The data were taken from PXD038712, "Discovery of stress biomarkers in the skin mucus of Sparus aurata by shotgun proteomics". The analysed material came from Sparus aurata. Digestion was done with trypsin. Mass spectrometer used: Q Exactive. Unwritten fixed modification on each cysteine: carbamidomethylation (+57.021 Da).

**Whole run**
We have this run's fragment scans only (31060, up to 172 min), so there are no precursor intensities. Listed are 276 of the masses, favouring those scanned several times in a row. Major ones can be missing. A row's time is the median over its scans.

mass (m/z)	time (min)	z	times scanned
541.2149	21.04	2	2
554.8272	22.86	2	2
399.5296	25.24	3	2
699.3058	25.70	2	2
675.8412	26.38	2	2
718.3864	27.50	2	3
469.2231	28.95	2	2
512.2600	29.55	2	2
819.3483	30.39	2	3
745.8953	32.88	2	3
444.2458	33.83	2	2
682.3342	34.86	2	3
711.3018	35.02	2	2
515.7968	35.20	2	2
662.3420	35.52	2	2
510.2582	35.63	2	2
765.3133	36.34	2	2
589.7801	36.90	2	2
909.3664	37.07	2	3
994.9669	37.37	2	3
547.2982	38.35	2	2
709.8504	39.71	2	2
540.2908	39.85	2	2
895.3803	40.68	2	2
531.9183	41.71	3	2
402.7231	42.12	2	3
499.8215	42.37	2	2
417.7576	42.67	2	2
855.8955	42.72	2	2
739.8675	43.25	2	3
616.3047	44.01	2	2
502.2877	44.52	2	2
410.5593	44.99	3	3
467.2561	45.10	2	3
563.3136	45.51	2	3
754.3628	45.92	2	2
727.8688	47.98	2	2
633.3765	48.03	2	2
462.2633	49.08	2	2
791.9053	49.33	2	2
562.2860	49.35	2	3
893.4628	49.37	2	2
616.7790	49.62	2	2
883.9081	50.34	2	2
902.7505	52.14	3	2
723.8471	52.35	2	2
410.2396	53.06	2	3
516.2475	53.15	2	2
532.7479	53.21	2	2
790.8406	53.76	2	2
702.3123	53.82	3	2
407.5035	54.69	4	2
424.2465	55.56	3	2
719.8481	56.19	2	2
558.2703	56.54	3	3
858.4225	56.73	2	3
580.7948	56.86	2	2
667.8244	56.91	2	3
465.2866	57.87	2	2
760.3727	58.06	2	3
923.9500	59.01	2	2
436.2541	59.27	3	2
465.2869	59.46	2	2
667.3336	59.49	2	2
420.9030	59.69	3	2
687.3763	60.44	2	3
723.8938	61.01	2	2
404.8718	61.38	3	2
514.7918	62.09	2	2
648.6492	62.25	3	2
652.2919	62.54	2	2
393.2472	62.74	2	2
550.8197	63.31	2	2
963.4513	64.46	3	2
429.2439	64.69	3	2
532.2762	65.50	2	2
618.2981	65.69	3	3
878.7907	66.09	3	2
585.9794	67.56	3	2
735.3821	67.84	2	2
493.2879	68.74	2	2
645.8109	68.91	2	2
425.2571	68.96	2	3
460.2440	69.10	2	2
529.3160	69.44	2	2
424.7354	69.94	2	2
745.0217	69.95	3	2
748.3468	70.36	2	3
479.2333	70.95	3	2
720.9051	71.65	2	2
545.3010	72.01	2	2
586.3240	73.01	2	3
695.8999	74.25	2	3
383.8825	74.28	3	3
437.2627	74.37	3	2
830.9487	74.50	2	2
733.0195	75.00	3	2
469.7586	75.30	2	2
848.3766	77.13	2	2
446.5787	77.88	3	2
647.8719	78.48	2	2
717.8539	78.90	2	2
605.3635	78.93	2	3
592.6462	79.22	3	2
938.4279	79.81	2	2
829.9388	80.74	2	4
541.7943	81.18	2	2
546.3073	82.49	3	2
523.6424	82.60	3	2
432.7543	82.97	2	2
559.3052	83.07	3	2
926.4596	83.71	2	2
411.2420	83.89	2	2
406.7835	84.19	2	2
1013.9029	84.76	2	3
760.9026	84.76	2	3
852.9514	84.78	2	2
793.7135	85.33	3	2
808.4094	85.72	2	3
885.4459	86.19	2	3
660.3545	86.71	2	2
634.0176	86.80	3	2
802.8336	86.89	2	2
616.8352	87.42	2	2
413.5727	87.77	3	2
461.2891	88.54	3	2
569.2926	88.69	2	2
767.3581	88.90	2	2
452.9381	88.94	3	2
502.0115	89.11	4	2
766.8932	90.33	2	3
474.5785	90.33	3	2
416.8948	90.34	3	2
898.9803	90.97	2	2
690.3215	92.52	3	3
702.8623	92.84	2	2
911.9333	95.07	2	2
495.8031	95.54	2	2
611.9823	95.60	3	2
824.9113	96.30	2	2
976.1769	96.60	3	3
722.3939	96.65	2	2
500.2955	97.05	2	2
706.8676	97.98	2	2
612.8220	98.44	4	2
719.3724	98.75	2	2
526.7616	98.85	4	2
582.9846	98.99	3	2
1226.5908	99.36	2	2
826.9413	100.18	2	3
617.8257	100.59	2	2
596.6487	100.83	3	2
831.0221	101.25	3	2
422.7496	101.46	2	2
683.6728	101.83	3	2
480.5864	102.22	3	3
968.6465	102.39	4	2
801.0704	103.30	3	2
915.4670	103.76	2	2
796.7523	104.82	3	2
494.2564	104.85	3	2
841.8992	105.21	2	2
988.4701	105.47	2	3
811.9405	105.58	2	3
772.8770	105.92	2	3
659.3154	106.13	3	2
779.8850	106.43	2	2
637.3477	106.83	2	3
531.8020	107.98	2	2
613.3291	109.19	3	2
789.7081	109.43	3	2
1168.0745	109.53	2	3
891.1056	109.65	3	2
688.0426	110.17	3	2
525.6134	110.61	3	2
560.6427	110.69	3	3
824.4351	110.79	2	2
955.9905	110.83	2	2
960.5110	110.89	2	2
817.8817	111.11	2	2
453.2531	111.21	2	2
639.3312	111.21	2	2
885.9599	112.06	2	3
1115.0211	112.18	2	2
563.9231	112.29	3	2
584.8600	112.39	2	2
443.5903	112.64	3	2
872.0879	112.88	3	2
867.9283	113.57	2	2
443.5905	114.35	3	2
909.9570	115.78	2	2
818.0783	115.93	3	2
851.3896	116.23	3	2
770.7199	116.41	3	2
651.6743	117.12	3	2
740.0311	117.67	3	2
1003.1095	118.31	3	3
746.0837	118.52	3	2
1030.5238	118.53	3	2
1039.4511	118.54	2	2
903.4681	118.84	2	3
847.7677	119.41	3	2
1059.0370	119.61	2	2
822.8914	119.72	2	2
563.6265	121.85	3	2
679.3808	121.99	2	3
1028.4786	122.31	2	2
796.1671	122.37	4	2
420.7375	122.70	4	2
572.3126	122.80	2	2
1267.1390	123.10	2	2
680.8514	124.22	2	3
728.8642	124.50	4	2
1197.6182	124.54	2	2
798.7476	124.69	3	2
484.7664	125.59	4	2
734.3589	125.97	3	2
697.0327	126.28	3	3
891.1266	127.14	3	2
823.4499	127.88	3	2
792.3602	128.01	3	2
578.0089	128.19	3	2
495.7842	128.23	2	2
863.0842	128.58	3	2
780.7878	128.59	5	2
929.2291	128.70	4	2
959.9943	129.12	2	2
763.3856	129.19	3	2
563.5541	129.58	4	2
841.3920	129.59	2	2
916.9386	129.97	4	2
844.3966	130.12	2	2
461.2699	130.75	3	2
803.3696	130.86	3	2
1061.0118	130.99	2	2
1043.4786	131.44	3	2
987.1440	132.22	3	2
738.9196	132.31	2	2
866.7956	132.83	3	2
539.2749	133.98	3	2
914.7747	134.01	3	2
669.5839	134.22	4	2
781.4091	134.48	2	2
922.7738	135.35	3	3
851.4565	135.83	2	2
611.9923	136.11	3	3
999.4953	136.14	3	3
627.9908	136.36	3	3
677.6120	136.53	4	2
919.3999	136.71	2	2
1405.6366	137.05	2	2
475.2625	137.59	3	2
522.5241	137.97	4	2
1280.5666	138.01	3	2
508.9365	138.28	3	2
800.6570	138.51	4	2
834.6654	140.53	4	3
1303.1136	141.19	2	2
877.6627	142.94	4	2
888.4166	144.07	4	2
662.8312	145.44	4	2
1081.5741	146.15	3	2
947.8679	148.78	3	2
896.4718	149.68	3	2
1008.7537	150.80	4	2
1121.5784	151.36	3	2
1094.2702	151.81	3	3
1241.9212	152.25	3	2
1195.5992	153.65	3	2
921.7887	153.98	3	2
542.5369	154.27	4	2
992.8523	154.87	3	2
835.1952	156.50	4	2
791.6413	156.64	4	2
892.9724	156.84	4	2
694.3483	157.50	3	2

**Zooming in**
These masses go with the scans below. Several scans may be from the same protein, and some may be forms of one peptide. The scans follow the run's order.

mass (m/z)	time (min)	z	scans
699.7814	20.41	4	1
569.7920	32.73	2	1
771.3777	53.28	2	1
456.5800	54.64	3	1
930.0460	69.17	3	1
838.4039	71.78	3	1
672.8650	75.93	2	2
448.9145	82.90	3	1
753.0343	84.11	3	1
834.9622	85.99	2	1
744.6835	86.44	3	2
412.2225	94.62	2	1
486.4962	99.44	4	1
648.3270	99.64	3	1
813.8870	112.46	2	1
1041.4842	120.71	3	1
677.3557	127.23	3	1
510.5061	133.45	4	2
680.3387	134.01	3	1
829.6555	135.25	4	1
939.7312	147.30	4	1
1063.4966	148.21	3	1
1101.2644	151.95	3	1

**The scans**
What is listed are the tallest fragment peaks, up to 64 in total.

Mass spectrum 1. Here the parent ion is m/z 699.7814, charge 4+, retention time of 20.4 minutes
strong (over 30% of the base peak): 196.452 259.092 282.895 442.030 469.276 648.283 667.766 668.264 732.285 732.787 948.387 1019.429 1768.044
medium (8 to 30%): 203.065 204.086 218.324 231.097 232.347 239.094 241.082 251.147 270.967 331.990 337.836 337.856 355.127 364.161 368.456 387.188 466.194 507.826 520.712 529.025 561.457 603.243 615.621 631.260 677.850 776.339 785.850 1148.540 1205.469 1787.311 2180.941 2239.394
Likeliest peptide: DKKDESDEEEEEEGQAGDQDQEEK
Confidence: 0.90
Next best: nothing close
From: RAD21 cohesin complex component a (RAD21, A0A671X6B4)
Assigned peaks:
- 387.188: y3-H2O
- 603.243: b10²⁺
- 631.260: y5-NH3
- 648.283: y5
- 667.766: b11²⁺
- 668.264: b11²⁺ M+1
- 732.285: b12²⁺
- 732.787: b12²⁺ M+1
- 776.339: y6
- 948.387: y8
- 1019.429: y9
- 1205.469: b10

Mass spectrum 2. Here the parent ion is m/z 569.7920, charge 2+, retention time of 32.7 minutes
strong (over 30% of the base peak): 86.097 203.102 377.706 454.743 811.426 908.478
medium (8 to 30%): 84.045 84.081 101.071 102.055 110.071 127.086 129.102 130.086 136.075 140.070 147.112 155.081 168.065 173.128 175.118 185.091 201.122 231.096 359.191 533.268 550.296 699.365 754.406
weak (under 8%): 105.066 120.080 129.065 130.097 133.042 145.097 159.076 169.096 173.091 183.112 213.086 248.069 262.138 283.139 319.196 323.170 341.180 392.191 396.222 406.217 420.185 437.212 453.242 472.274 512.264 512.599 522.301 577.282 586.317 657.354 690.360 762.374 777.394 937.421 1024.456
Likeliest peptide: TEPGPANLPDK
Confidence: 0.99
Next best: nothing close
From: RAD21 cohesin complex component a (RAD21, A0A671X6B4)
Assigned peaks:
- 84.045: imm. E-H2O
- 84.081: imm. K-NH3
- 86.097: imm. L/I
- 102.055: imm. E
- 127.086: PG-CO internal
- 129.102: y1-H2O
- 130.086: y1-NH3
- 147.112: y1
- 155.081: PG internal
- 169.096: PA internal
- 203.102: a2
- 213.086: b2-H2O
- 231.096: b2
- 262.138: y2
- 283.139: PAN internal
- 323.170: PGPA internal
- 341.180: y3-H2O
- 359.191: y3
- 377.706: y7²⁺
- 396.222: PANL internal
- 406.217: y8²⁺
- 437.212: PGPAN internal
- 454.743: y9²⁺
- 472.274: y4
- 550.296: PGPANL internal
- 586.317: y5
- 657.354: y6
- 754.406: y7
- 762.374: b8-H2O
- 811.426: y8
- 908.478: y9

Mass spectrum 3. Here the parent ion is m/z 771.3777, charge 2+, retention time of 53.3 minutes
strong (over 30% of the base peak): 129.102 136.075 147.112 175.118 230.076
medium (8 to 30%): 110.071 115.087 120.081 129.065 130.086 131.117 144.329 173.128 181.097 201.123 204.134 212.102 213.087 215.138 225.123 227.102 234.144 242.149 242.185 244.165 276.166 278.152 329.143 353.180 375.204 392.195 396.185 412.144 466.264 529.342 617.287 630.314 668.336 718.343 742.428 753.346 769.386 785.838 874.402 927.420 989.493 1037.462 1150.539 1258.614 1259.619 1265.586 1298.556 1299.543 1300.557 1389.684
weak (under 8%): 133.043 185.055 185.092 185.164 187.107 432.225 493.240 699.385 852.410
Likeliest peptide: KLGQDCATYLNMK
Confidence: 0.99
Next best: nothing close
From: Si:ch211-210b2.2 (LOC115569421, A0A671TIB5)
Assigned peaks:
- 129.102: y1-H2O
- 130.086: y1-NH3
- 133.043: imm. C(cam)
- 136.075: imm. Y
- 147.112: y1
- 242.185: b2
- 278.152: y2
- 392.195: y3
- 668.336: y5
- 769.386: y6
- 874.402: b8
- 1037.462: b9
- 1150.539: b10
- 1300.557: y11

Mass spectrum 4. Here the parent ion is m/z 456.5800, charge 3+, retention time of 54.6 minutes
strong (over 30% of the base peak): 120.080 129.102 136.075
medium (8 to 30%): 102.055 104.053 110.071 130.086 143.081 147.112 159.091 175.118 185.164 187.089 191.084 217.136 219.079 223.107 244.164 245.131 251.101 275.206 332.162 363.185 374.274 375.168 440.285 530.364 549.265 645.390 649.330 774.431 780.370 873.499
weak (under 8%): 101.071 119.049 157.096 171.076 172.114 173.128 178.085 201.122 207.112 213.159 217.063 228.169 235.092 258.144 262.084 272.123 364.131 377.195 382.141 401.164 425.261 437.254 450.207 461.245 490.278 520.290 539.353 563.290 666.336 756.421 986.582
Likeliest peptide: YSMLVEDGVVKK
Confidence: 0.99
Next best: nothing close
From: Peroxiredoxin-5 (PRDX5, G0T336)
Assigned peaks:
- 102.055: imm. E
- 104.053: imm. M
- 129.102: y1-H2O
- 130.086: y1-NH3
- 136.075: imm. Y
- 147.112: y1
- 223.107: a2
- 251.101: b2
- 272.123: DGV internal
- 275.206: y2
- 332.162: SML internal
- 364.131: b3-H2O
- 374.274: y3
- 382.141: b3
- 401.164: VEDG internal
- 437.254: y8²⁺
- 530.364: y5
- 645.390: y6
- 756.421: y7-H2O
- 774.431: y7
- 873.499: y8
- 986.582: y9

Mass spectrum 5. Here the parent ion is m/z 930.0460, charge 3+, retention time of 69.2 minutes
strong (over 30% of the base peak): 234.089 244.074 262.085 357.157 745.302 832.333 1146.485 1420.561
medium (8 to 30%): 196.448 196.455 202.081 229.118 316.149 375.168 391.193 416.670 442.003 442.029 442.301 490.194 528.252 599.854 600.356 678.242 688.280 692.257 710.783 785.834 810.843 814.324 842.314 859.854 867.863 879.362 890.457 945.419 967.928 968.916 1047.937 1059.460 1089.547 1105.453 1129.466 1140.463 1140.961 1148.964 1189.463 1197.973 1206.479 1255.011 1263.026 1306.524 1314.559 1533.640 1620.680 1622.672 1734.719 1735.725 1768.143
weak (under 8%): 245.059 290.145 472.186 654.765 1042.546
Likeliest peptide: none found

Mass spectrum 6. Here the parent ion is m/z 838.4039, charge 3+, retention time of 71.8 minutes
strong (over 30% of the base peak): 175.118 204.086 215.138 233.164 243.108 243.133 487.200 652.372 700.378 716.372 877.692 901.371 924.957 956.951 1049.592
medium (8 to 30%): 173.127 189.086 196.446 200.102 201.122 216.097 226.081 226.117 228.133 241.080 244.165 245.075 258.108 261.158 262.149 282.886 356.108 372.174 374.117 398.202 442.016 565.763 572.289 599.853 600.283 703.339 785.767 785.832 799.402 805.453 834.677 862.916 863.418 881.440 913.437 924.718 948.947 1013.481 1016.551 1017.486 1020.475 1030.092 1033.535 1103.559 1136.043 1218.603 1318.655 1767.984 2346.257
Likeliest peptide: LEEDISTSM(+15.99)TNSTATSKPPVTMR isolated at M+1
Confidence: 0.90
Next best: nothing close
From: Poly(rC) binding protein 2 (LOC115584729, A0A671WDK8)
Assigned peaks:
- 175.118: y1
- 215.138: a2
- 243.133: b2
- 356.108: EED-H2O internal
- 372.174: b3
- 374.117: EED internal
- 487.200: b4
- 572.289: a5
- 600.283: b5
- 700.378: y6
- 862.916: y16²⁺
- 863.418: y16²⁺ M+1
- 881.440: y17-CH4SO²⁺
- 913.437: y17²⁺
- 924.957: y18-CH4SO²⁺
- 956.951: y18²⁺
- 1016.551: y9

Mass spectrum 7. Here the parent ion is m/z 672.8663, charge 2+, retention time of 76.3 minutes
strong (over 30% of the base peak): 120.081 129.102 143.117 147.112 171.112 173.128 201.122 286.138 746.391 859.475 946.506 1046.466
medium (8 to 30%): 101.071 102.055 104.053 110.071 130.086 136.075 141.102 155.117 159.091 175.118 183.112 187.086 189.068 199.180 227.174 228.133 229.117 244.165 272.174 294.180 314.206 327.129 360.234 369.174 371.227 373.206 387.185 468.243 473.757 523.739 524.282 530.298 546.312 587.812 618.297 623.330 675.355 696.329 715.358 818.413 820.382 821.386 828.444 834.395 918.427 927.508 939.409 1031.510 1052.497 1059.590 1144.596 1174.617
Likeliest peptide: VADISLAEWGRK
Confidence: 0.99
Next best: nothing close
From: adenosylhomocysteinase (AHCY, A0A671UQ44)
Assigned peaks:
- 102.055: imm. E
- 129.102: y1-H2O
- 130.086: y1-NH3
- 143.117: a2
- 147.112: y1
- 159.091: imm. W
- 171.112: b2
- 173.128: IS-CO internal
- 183.112: IS-H2O internal
- 201.122: IS internal
- 229.117: DI internal
- 286.138: b3
- 314.206: ISL internal
- 360.234: y3
- 387.185: ADIS internal
- 468.243: b5-H2O
- 473.757: y8²⁺
- 530.298: y9²⁺
- 546.312: y4
- 587.812: y10²⁺
- 623.330: y11²⁺
- 675.355: y5
- 746.391: y6
- 859.475: y7
- 946.506: y8
- 1059.590: y9
- 1174.617: y10

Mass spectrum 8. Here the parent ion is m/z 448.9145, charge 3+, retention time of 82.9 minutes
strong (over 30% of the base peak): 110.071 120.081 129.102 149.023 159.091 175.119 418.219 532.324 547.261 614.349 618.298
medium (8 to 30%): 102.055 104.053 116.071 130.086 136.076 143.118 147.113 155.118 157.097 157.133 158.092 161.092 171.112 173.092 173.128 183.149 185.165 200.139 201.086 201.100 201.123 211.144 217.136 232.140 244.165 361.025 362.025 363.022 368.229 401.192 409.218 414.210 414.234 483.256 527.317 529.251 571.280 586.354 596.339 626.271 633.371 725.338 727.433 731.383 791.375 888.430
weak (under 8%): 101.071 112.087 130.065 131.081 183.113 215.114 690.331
Likeliest peptide: KVADISLAEWGR
Confidence: 0.99
Next best: nothing close
From: adenosylhomocysteinase (AHCY, A0A671UQ44)
Assigned peaks:
- 102.055: imm. E
- 112.087: imm. R-NH3
- 143.118: VA-CO internal
- 158.092: y1-NH3
- 159.091: imm. W
- 171.112: VA internal
- 173.092: AE-CO internal
- 173.128: IS-CO internal
- 175.119: y1
- 183.113: IS-H2O internal
- 201.086: AE internal
- 201.100: y3-NH3²⁺
- 201.123: IS internal
- 211.144: b2-NH3
- 215.114: y2-NH3
- 232.140: y2
- 401.192: y3-NH3
- 414.234: b4
- 418.219: y3
- 527.317: b5
- 529.251: y4-H2O
- 547.261: y4
- 586.354: a6
- 596.339: b6-H2O
- 614.349: b6
- 618.298: y5
- 727.433: b7
- 731.383: y6

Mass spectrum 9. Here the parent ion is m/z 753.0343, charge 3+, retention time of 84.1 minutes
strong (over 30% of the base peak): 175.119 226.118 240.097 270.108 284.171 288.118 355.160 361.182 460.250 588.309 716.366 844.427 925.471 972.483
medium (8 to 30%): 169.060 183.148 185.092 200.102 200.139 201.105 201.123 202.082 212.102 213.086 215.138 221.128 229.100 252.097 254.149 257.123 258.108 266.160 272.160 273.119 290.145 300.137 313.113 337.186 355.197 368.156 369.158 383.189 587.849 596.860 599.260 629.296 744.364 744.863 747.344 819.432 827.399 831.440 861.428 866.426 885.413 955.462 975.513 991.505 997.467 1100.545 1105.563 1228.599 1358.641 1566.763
Likeliest peptide: EGTLPMASLEQQQQQQVADR
Confidence: 0.99
Next best: nothing close
From: RAD21 cohesin complex component a (RAD21, A0A671X6B4)
Assigned peaks:
- 169.060: b2-H2O
- 175.119: y1
- 254.149: GTL-H2O internal
- 270.108: b3-H2O
- 272.160: GTL internal
- 273.119: y2-NH3
- 288.118: b3
- 290.145: y2
- 300.137: PMA internal
- 361.182: y3
- 383.189: b4-H2O
- 460.250: y4
- 588.309: y5
- 629.296: b6
- 716.366: y6
- 827.399: y7-NH3
- 844.427: y7
- 955.462: y8-NH3
- 972.483: y8
- 1100.545: y9
- 1228.599: y10

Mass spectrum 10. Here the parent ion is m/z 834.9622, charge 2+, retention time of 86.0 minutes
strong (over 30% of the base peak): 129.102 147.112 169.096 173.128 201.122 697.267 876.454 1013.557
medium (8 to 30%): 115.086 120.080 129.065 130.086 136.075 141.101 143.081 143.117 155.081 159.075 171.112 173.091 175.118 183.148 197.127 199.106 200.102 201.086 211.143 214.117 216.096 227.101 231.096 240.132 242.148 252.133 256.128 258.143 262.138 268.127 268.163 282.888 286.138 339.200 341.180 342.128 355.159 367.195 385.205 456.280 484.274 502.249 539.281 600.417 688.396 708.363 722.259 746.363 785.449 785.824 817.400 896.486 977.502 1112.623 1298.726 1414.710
Likeliest peptide: TAPTSVVPEVSQVNLK
Confidence: 0.90
Next best: nothing close
From: RNA exonuclease 4 (rexo4, A0A671Y763)
Assigned peaks:
- 129.102: y1-H2O
- 130.086: y1-NH3
- 147.112: y1
- 155.081: b2-H2O
- 173.091: b2
- 242.148: a3
- 252.133: b3-H2O
- 268.127: PTS-H2O internal
- 286.138: PTS internal
- 385.205: PTSV internal
- 456.280: y4-NH3
- 484.274: PTSVV internal
- 539.281: b6-H2O
- 688.396: y6
- 1013.557: y9
- 1112.623: y10
- 1298.726: y12
Probable second peptide in the scan: HCDNGLPEDCTVQTPAFTDAVR, charge 3, m/z 835.04; its peaks: y1 175.118, b6 697.267, y6 708.363, y8 876.454, y9 977.502

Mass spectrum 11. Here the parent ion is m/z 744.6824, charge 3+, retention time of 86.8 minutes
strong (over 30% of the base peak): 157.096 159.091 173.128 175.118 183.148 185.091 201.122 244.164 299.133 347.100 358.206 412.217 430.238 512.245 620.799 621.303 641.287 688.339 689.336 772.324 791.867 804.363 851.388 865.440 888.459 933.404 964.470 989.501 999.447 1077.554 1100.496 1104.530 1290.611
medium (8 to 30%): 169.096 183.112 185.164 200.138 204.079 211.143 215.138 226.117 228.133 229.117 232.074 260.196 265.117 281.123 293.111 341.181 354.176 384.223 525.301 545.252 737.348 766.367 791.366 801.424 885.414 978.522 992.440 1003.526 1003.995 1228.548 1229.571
Likeliest peptide: YESSALPAGQQTNLMEYSSR
Confidence: 0.99
Next best: nothing close
From: Heat shock protein 75 kDa, mitochondrial (TRAP1, A0A671Y389)
Assigned peaks:
- 175.118: y1
- 265.117: a2
- 293.111: b2
- 512.245: y4
- 641.287: y5
- 772.324: y6
- 791.366: y14²⁺
- 791.867: y14²⁺ M+1
- 885.414: y7
- 999.447: y8
- 1100.496: y9
- 1228.548: y10
Probable second peptide in the scan: SPWSNKYEPPIEDGAMPSAR, charge 3, m/z 744.68; its peaks: b2 185.091, y4 430.238, y7 689.336, y8 804.363, y9 933.404, b8 992.440

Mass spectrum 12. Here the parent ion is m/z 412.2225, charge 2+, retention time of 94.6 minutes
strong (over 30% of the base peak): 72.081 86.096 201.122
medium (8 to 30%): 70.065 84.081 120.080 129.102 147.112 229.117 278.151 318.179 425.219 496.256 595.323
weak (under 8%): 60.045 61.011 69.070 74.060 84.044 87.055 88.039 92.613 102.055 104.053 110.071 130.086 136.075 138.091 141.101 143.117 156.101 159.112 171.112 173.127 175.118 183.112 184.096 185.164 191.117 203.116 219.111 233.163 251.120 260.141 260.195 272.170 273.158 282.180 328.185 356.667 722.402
Likeliest peptide: DLVAFMK
Confidence: 0.99
Next best: nothing close
From: Si:ch211-210b2.2 (LOC115569421, A0A671TIB5)
Assigned peaks:
- 72.081: imm. V
- 84.081: imm. K-NH3
- 86.096: imm. L/I
- 88.039: a1
- 104.053: imm. M
- 120.080: imm. F
- 129.102: y1-H2O
- 130.086: y1-NH3
- 143.117: VA-CO internal
- 147.112: y1
- 171.112: VA internal
- 191.117: AF-CO internal
- 201.122: a2
- 219.111: AF internal
- 229.117: b2
- 260.141: y2-H2O
- 278.151: y2
- 318.179: VAF internal
- 328.185: b3
- 425.219: y3
- 496.256: y4
- 595.323: y5

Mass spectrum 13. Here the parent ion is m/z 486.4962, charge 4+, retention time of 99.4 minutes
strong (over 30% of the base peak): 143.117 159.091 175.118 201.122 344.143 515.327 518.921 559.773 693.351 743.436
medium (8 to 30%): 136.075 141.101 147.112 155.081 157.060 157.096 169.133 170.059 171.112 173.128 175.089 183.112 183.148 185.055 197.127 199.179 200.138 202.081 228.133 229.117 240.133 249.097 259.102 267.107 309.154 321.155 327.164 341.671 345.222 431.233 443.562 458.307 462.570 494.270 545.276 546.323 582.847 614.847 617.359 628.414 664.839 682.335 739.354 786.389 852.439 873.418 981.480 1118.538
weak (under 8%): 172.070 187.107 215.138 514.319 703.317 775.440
Likeliest peptide: SNGIWGPIHELGHNQQR
Confidence: 0.99
Next best: nothing close
From: Si:ch211-210b2.2 (LOC115569421, A0A671TIB5)
Assigned peaks:
- 159.091: imm. W
- 175.118: y1
- 185.055: b2-NH3
- 202.081: b2
- 259.102: b3
- 341.671: y5²⁺
- 431.233: y3
- 443.562: y11³⁺
- 462.570: y12³⁺
- 545.276: y4
- 559.773: y9²⁺
- 664.839: y11²⁺
- 682.335: y5
- 693.351: y12²⁺
- 739.354: y6
- 786.389: y13²⁺
- 852.439: y7
- 981.480: y8
- 1118.538: y9

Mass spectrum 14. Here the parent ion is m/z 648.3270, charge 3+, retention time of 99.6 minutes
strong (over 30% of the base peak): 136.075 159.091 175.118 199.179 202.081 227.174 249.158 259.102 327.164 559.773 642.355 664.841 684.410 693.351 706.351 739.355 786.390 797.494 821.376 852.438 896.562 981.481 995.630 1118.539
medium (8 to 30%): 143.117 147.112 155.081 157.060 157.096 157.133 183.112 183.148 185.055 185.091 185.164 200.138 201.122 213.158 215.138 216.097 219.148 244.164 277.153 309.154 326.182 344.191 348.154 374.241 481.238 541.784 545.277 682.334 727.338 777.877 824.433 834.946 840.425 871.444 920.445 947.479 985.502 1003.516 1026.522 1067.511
The same neutral mass as scan 13, in a different charge state and at about the same time. Recurring here: scan 13's y6, y7, y8, y9, y9²⁺, y11²⁺, y12²⁺ and y13²⁺.
Likeliest peptide: SNGIWGPIHELGHNQQR
Confidence: 0.99
Next best: nothing close
From: Si:ch211-210b2.2 (LOC115569421, A0A671TIB5)
Assigned peaks:
- 159.091: imm. W
- 175.118: y1
- 185.055: b2-NH3
- 202.081: b2
- 259.102: b3
- 545.277: y4
- 559.773: y9²⁺
- 664.841: y11²⁺
- 682.334: y5
- 693.351: y12²⁺
- 739.355: y6
- 777.877: y13-NH3²⁺
- 786.390: y13²⁺
- 852.438: y7
- 871.444: y15²⁺
- 981.481: y8
- 1118.539: y9
Probable second peptide in the scan: YLDGEDSGIVVIGINRPK, charge 3, m/z 649.02; its peaks: y1 147.112, y2 244.164, b2 277.153, y6 684.410, y7 797.494, y8 896.562, y9 995.630

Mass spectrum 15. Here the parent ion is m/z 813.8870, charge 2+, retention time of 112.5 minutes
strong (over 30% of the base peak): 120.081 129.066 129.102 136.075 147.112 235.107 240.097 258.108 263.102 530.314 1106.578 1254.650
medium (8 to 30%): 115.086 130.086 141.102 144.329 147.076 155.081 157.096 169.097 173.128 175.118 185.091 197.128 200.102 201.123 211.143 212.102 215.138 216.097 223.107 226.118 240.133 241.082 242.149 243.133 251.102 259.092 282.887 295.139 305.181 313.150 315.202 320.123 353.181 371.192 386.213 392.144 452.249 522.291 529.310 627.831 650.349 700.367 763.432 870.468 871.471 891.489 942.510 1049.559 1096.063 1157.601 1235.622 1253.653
Likeliest peptide: DFEEGSAQLQEFVK
Confidence: 0.99
Next best: nothing close
From: Regulation of nuclear pre-mRNA domain-containing protein 2 (A0A671UHP9)
Assigned peaks:
- 120.081: imm. F
- 129.102: y1-H2O
- 130.086: y1-NH3
- 147.112: y1
- 216.097: GSA internal
- 235.107: a2
- 263.102: b2
- 392.144: b3
- 522.291: y4
- 650.349: y5
- 763.432: y6
- 891.489: y7
- 1049.559: y9
- 1106.578: y10
- 1235.622: y11
Probable second peptide in the scan: EQLPSQAGIFTFGTK, charge 2, m/z 812.42; its peaks: b2 258.108, y3 305.181, b3 371.192, y4 452.249, y6 700.367, y8 870.468, y12 1253.653

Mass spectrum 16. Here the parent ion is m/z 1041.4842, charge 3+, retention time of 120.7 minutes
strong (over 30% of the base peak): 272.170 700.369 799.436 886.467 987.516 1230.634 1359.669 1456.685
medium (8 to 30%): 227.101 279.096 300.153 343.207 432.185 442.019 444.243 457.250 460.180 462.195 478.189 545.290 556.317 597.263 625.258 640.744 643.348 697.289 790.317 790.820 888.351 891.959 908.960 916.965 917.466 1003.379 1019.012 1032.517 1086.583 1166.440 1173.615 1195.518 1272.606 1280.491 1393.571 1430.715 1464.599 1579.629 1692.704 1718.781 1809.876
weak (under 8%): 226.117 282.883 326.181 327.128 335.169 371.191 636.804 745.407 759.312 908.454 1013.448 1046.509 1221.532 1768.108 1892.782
Likeliest peptide: AKGDEEEEDYNLADIAEGSVTSVGSVNPAR
Confidence: 0.99
Next best: nothing close
From: X-ray repair cross-complementing protein 5 (XRCC5, A0A671Z2U8)
Assigned peaks:
- 279.096: DY internal
- 300.153: LAD internal
- 326.181: y3-NH3
- 343.207: y3
- 371.191: ADIA internal
- 457.250: y4
- 556.317: y5
- 640.744: b11²⁺
- 643.348: y6
- 697.289: b12²⁺
- 700.369: y7
- 759.312: b7
- 790.317: b14²⁺
- 790.820: b14²⁺ M+1
- 799.436: y8
- 886.467: y9
- 888.351: b8
- 987.516: y10
- 1003.379: b9
- 1086.583: y11
- 1166.440: b10
- 1173.615: y12
- 1230.634: y13
- 1280.491: b11
- 1359.669: y14
- 1393.571: b12
- 1430.715: y15
- 1464.599: b13
- 1579.629: b14
- 1692.704: b15
- 1892.782: b17

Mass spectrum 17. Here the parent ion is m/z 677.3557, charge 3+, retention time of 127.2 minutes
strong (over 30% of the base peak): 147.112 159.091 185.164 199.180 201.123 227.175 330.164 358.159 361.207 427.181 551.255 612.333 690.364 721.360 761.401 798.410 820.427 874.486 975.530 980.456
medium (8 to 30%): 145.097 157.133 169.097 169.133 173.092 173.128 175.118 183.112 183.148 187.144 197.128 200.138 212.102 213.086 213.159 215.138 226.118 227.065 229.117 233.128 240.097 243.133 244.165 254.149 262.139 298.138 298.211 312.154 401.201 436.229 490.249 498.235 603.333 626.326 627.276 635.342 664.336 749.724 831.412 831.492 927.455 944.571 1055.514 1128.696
Likeliest peptide: TAKPVDWEQTLASLEVDK
Confidence: 0.99
Next best: nothing close
From: Deoxyribodipyrimidine photo-lyase (cpdp, A0A671ULS9)
Assigned peaks:
- 145.097: a2
- 147.112: y1
- 159.091: imm. W
- 173.092: b2
- 262.139: y2
- 312.154: PVD internal
- 330.164: SLE internal
- 361.207: y3
- 401.201: ASLE internal
- 490.249: y4
- 498.235: PVDW internal
- 603.333: y5
- 612.333: b6
- 626.326: b11-H2O²⁺
- 627.276: PVDWE internal
- 690.364: y6
- 761.401: y7
- 798.410: b7
- 874.486: y8
- 927.455: b8
- 975.530: y9
- 1055.514: b9

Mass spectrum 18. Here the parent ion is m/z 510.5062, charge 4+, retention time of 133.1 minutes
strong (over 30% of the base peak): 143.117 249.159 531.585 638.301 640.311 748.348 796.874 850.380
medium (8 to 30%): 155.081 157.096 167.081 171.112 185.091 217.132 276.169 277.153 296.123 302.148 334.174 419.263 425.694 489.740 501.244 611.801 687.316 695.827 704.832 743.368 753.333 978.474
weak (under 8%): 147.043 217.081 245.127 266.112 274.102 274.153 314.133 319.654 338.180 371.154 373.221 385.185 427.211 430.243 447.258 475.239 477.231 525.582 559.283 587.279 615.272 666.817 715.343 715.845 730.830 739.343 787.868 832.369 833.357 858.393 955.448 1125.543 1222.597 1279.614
Likeliest peptide: YLGLPSEGPFKPDHYRY
Confidence: 0.99
Next best: nothing close
From: adenosylhomocysteinase (AHCY, A0A671UQ44)
Assigned peaks:
- 143.117: LG-CO internal
- 155.081: GP internal
- 157.096: PS-CO internal
- 167.081: PS-H2O internal
- 171.112: LG internal
- 185.091: PS internal
- 217.081: SE internal
- 217.132: PF-CO internal
- 245.127: PF internal
- 249.159: a2
- 274.102: SEG internal
- 276.169: FK internal
- 277.153: b2
- 296.123: PSE-H2O internal
- 302.148: GPF internal
- 314.133: PSE internal
- 319.654: y4²⁺
- 334.174: b3
- 338.180: y2
- 371.154: PSEG internal
- 373.221: PFK internal
- 419.263: a4
- 425.694: y6²⁺
- 427.211: y10³⁺
- 430.243: GPFK internal
- 447.258: b4
- 489.740: y7²⁺
- 501.244: y3
- 531.585: y13³⁺
- 611.801: y9²⁺
- 615.272: PSEGPF internal
- 638.301: y4
- 640.311: y10²⁺
- 695.827: y11-H2O²⁺
- 704.832: y11²⁺
- 739.343: y12-H2O²⁺
- 748.348: y12²⁺
- 753.333: y5
- 787.868: y13-H2O²⁺
- 796.874: y13²⁺
- 832.369: y6-H2O
- 833.357: y6-NH3
- 850.380: y6
- 978.474: y7
- 1125.543: y8
- 1222.597: y9
- 1279.614: y10

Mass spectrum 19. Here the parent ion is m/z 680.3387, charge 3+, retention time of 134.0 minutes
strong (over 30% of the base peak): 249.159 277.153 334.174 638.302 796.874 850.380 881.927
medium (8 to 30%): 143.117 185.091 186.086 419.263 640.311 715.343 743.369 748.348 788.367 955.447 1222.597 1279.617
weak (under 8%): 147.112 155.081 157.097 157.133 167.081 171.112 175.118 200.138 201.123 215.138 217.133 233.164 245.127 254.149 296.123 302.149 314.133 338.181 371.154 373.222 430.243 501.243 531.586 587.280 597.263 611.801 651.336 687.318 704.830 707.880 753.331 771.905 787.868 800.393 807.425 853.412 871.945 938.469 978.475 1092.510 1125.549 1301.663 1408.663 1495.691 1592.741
The same neutral mass as scan 18, at another charge. The peaks in common include scan 18's y8, y9, y9²⁺, y10, y10²⁺, y11²⁺, y12²⁺ and y13²⁺.
Likeliest peptide: YLGLPSEGPFKPDHYRY
Confidence: 0.99
Next best: nothing close
From: adenosylhomocysteinase (AHCY, A0A671UQ44)
Assigned peaks:
- 143.117: LG-CO internal
- 155.081: GP internal
- 157.097: PS-CO internal
- 167.081: PS-H2O internal
- 171.112: LG internal
- 185.091: PS internal
- 217.133: PF-CO internal
- 245.127: PF internal
- 249.159: a2
- 277.153: b2
- 296.123: PSE-H2O internal
- 302.149: GPF internal
- 314.133: PSE internal
- 334.174: b3
- 338.181: y2
- 371.154: PSEG internal
- 373.222: PFK internal
- 430.243: GPFK internal
- 501.243: y3
- 611.801: y9²⁺
- 638.302: y4
- 640.311: y10²⁺
- 704.830: y11²⁺
- 748.348: y12²⁺
- 753.331: y5
- 787.868: y13-H2O²⁺
- 788.367: y13-NH3²⁺
- 796.874: y13²⁺
- 850.380: y6
- 853.412: y14²⁺
- 881.927: y15²⁺
- 938.469: y16²⁺
- 978.475: y7
- 1125.549: y8
- 1222.597: y9
- 1279.617: y10
- 1408.663: y11
- 1495.691: y12
- 1592.741: y13

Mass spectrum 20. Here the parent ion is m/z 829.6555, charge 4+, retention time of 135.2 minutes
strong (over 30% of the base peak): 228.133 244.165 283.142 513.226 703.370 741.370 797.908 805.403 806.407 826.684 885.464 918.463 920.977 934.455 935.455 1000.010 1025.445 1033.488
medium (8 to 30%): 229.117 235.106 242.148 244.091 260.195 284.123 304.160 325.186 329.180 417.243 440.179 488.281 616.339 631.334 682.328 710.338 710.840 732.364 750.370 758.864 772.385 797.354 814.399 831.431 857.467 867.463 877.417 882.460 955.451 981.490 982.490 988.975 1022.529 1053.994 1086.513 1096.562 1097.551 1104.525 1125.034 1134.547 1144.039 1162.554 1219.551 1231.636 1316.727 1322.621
Likeliest peptide: EVDVSPEHLLHAATLIDQQDADSQSQALER
Confidence: 0.90
Next best: nothing close
From: HEPN domain-containing protein (sacs2, A0A671Z436)
Assigned peaks:
- 229.117: b2
- 304.160: y2
- 417.243: y3
- 488.281: y4
- 616.339: y5
- 703.370: y6
- 741.370: b14-H2O²⁺
- 750.370: b14²⁺
- 797.908: b15-H2O²⁺
- 814.399: y7-NH3
- 831.431: y7
- 918.463: y8
- 920.977: b17²⁺
- 1033.488: y9
- 1086.513: y10-H2O
- 1104.525: y10
- 1219.551: y11

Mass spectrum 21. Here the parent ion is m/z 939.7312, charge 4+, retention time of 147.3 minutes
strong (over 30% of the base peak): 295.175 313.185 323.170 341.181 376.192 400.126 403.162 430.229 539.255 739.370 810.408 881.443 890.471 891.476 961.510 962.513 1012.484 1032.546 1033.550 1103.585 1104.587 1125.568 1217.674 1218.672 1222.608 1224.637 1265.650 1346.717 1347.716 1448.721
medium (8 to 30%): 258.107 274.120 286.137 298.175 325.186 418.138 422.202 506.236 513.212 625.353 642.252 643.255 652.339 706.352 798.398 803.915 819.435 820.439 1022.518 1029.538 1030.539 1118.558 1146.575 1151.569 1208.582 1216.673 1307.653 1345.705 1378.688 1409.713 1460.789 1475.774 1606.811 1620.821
Likeliest peptide: GPSVPSDLVLIGDHAFPLAMNSQGQVLMAASLYGSGR
Confidence: 0.90
Next best: nothing close
From: Si:ch211-210b2.2 (LOC115569421, A0A671TIB5)
Assigned peaks:
- 274.120: MAA internal
- 286.137: IGD internal
- 313.185: a4
- 323.170: b4-H2O
- 341.181: b4
- 376.192: y4
- 539.255: y5
- 625.353: PSDLVL internal
- 652.339: y6
- 739.370: y7
- 810.408: y8
- 881.443: y9
- 1012.484: y10
- 1125.568: y11
- 1224.637: y12
- 1307.653: b26-NH3²⁺
- 1409.713: y14

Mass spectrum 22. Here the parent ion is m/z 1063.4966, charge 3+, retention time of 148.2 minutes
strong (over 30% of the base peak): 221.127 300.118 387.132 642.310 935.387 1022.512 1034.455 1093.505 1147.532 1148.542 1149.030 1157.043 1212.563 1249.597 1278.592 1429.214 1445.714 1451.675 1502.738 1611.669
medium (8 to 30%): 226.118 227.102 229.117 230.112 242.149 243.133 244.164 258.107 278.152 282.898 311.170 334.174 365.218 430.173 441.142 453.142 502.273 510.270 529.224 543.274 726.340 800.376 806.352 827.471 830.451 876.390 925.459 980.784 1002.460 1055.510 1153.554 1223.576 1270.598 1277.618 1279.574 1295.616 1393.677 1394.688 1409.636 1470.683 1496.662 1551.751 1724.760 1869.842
Likeliest peptide: FTPSDTQLSAVDSLIDSMMLVEEDDDGKK isolated at M+2
Confidence: 0.85
Next best: none of these [0.15]
From: X-ray repair cross-complementing protein 5 (XRCC5, A0A671Z2U8)
Assigned peaks:
- 221.127: a2
- 300.118: PSD internal
- 529.224: PSDTQ internal
- 642.310: PSDTQL internal
- 806.352: y7
- 935.387: y8
- 1034.455: y9
- 1147.532: y10
- 1148.542: y10 M+1
- 1149.030: y21²⁺
- 1278.592: y11
- 1409.636: y12
- 1496.662: y13
- 1611.669: y14
- 1724.760: y15

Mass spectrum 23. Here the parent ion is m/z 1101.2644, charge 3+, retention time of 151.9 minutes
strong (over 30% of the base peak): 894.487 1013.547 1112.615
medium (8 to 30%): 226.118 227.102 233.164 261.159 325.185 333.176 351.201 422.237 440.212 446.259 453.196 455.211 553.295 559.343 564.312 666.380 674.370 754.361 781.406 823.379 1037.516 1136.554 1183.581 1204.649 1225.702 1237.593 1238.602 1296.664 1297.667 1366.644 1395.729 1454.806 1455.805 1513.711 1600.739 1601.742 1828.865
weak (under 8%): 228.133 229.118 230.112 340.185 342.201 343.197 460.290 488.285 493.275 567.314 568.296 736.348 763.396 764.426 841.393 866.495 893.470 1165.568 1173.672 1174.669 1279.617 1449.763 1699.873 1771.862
Likeliest peptide: LDLPQVDLPPEETSLSLTQLVPELDLLGEK
Confidence: 0.90
Next best: nothing close
From: RAD21 cohesin complex component a (RAD21, A0A671X6B4)
Assigned peaks:
- 229.118: b2
- 325.185: PQV internal
- 333.176: y3
- 340.185: PEL internal
- 342.201: b3
- 343.197: LTQ internal
- 440.212: PQVD internal
- 446.259: y4
- 453.196: PPEE internal
- 455.211: PELD internal
- 553.295: PQVDL internal
- 559.343: y5
- 567.314: b5
- 568.296: PELDL internal
- 666.380: b6
- 674.370: y6
- 763.396: b7-H2O
- 781.406: b7
- 866.495: a8
- 894.487: b8
- 1013.547: y9
- 1112.615: y10
- 1204.649: y22²⁺
- 1225.702: y11
- 1454.806: y13
- 1455.805: y13 M+1

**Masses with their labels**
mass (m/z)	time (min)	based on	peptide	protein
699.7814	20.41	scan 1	DKKDESDEEEEEEGQAGDQDQEEK	RAD21
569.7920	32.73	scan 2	TEPGPANLPDK	RAD21
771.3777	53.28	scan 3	KLGQDCATYLNMK	Si:ch211-210b2.2 (A0A671TIB5)
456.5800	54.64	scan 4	YSMLVEDGVVKK	PRDX5
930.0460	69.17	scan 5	unassigned	-
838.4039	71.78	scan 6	LEEDISTSM(+15.99)TNSTATSKPPVTMR isolated at M+1	Poly(rC) binding protein 2 (A0A671WDK8)
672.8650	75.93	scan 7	VADISLAEWGRK	AHCY
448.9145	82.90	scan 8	KVADISLAEWGR	AHCY
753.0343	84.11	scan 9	EGTLPMASLEQQQQQQVADR	RAD21
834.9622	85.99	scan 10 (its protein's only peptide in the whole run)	TAPTSVVPEVSQVNLK	rexo4 (rests on one peptide)
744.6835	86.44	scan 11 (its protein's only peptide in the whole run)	YESSALPAGQQTNLMEYSSR	TRAP1 (rests on one peptide)
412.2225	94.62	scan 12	DLVAFMK	Si:ch211-210b2.2 (A0A671TIB5)
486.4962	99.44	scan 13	SNGIWGPIHELGHNQQR	Si:ch211-210b2.2 (A0A671TIB5)
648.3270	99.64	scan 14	SNGIWGPIHELGHNQQR	Si:ch211-210b2.2 (A0A671TIB5)
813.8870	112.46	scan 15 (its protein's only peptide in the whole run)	DFEEGSAQLQEFVK	Regulation of nuclear pre-mRNA domain-containing protein 2 (A0A671UHP9) (rests on one peptide)
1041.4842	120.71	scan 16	AKGDEEEEDYNLADIAEGSVTSVGSVNPAR	XRCC5
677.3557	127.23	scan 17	TAKPVDWEQTLASLEVDK	cpdp
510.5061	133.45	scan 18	YLGLPSEGPFKPDHYRY	AHCY
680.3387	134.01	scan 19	YLGLPSEGPFKPDHYRY	AHCY
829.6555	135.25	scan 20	EVDVSPEHLLHAATLIDQQDADSQSQALER	sacs2
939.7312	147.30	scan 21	GPSVPSDLVLIGDHAFPLAMNSQGQVLMAASLYGSGR	Si:ch211-210b2.2 (A0A671TIB5)
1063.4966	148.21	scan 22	FTPSDTQLSAVDSLIDSMMLVEEDDDGKK isolated at M+2	XRCC5
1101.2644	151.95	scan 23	LDLPQVDLPPEETSLSLTQLVPELDLLGEK	RAD21

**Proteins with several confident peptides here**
- Scans 1, 2, 9 and 23: 4 peptides of RAD21 cohesin complex component a (RAD21, A0A671X6B4). These scans cover residues 194-204, 481-500, 507-536 and 539-562 of its 639 residues.
- Scans 3, 12, 13, 14 and 21: 4 peptides of Si:ch211-210b2.2 (LOC115569421, A0A671TIB5). These scans cover residues 28-64, 146-152, 449-461 and 752-768 of its 918 residues.
- Scans 7, 8, 18 and 19: 3 peptides of adenosylhomocysteinase (AHCY, A0A671UQ44). These scans cover residues 8-20 and 417-433 of its 433 residues.
- Scans 16 and 22: 2 peptides of X-ray repair cross-complementing protein 5 (XRCC5, A0A671Z2U8). These scans cover residues 438-466 and 560-589 of its 725 residues.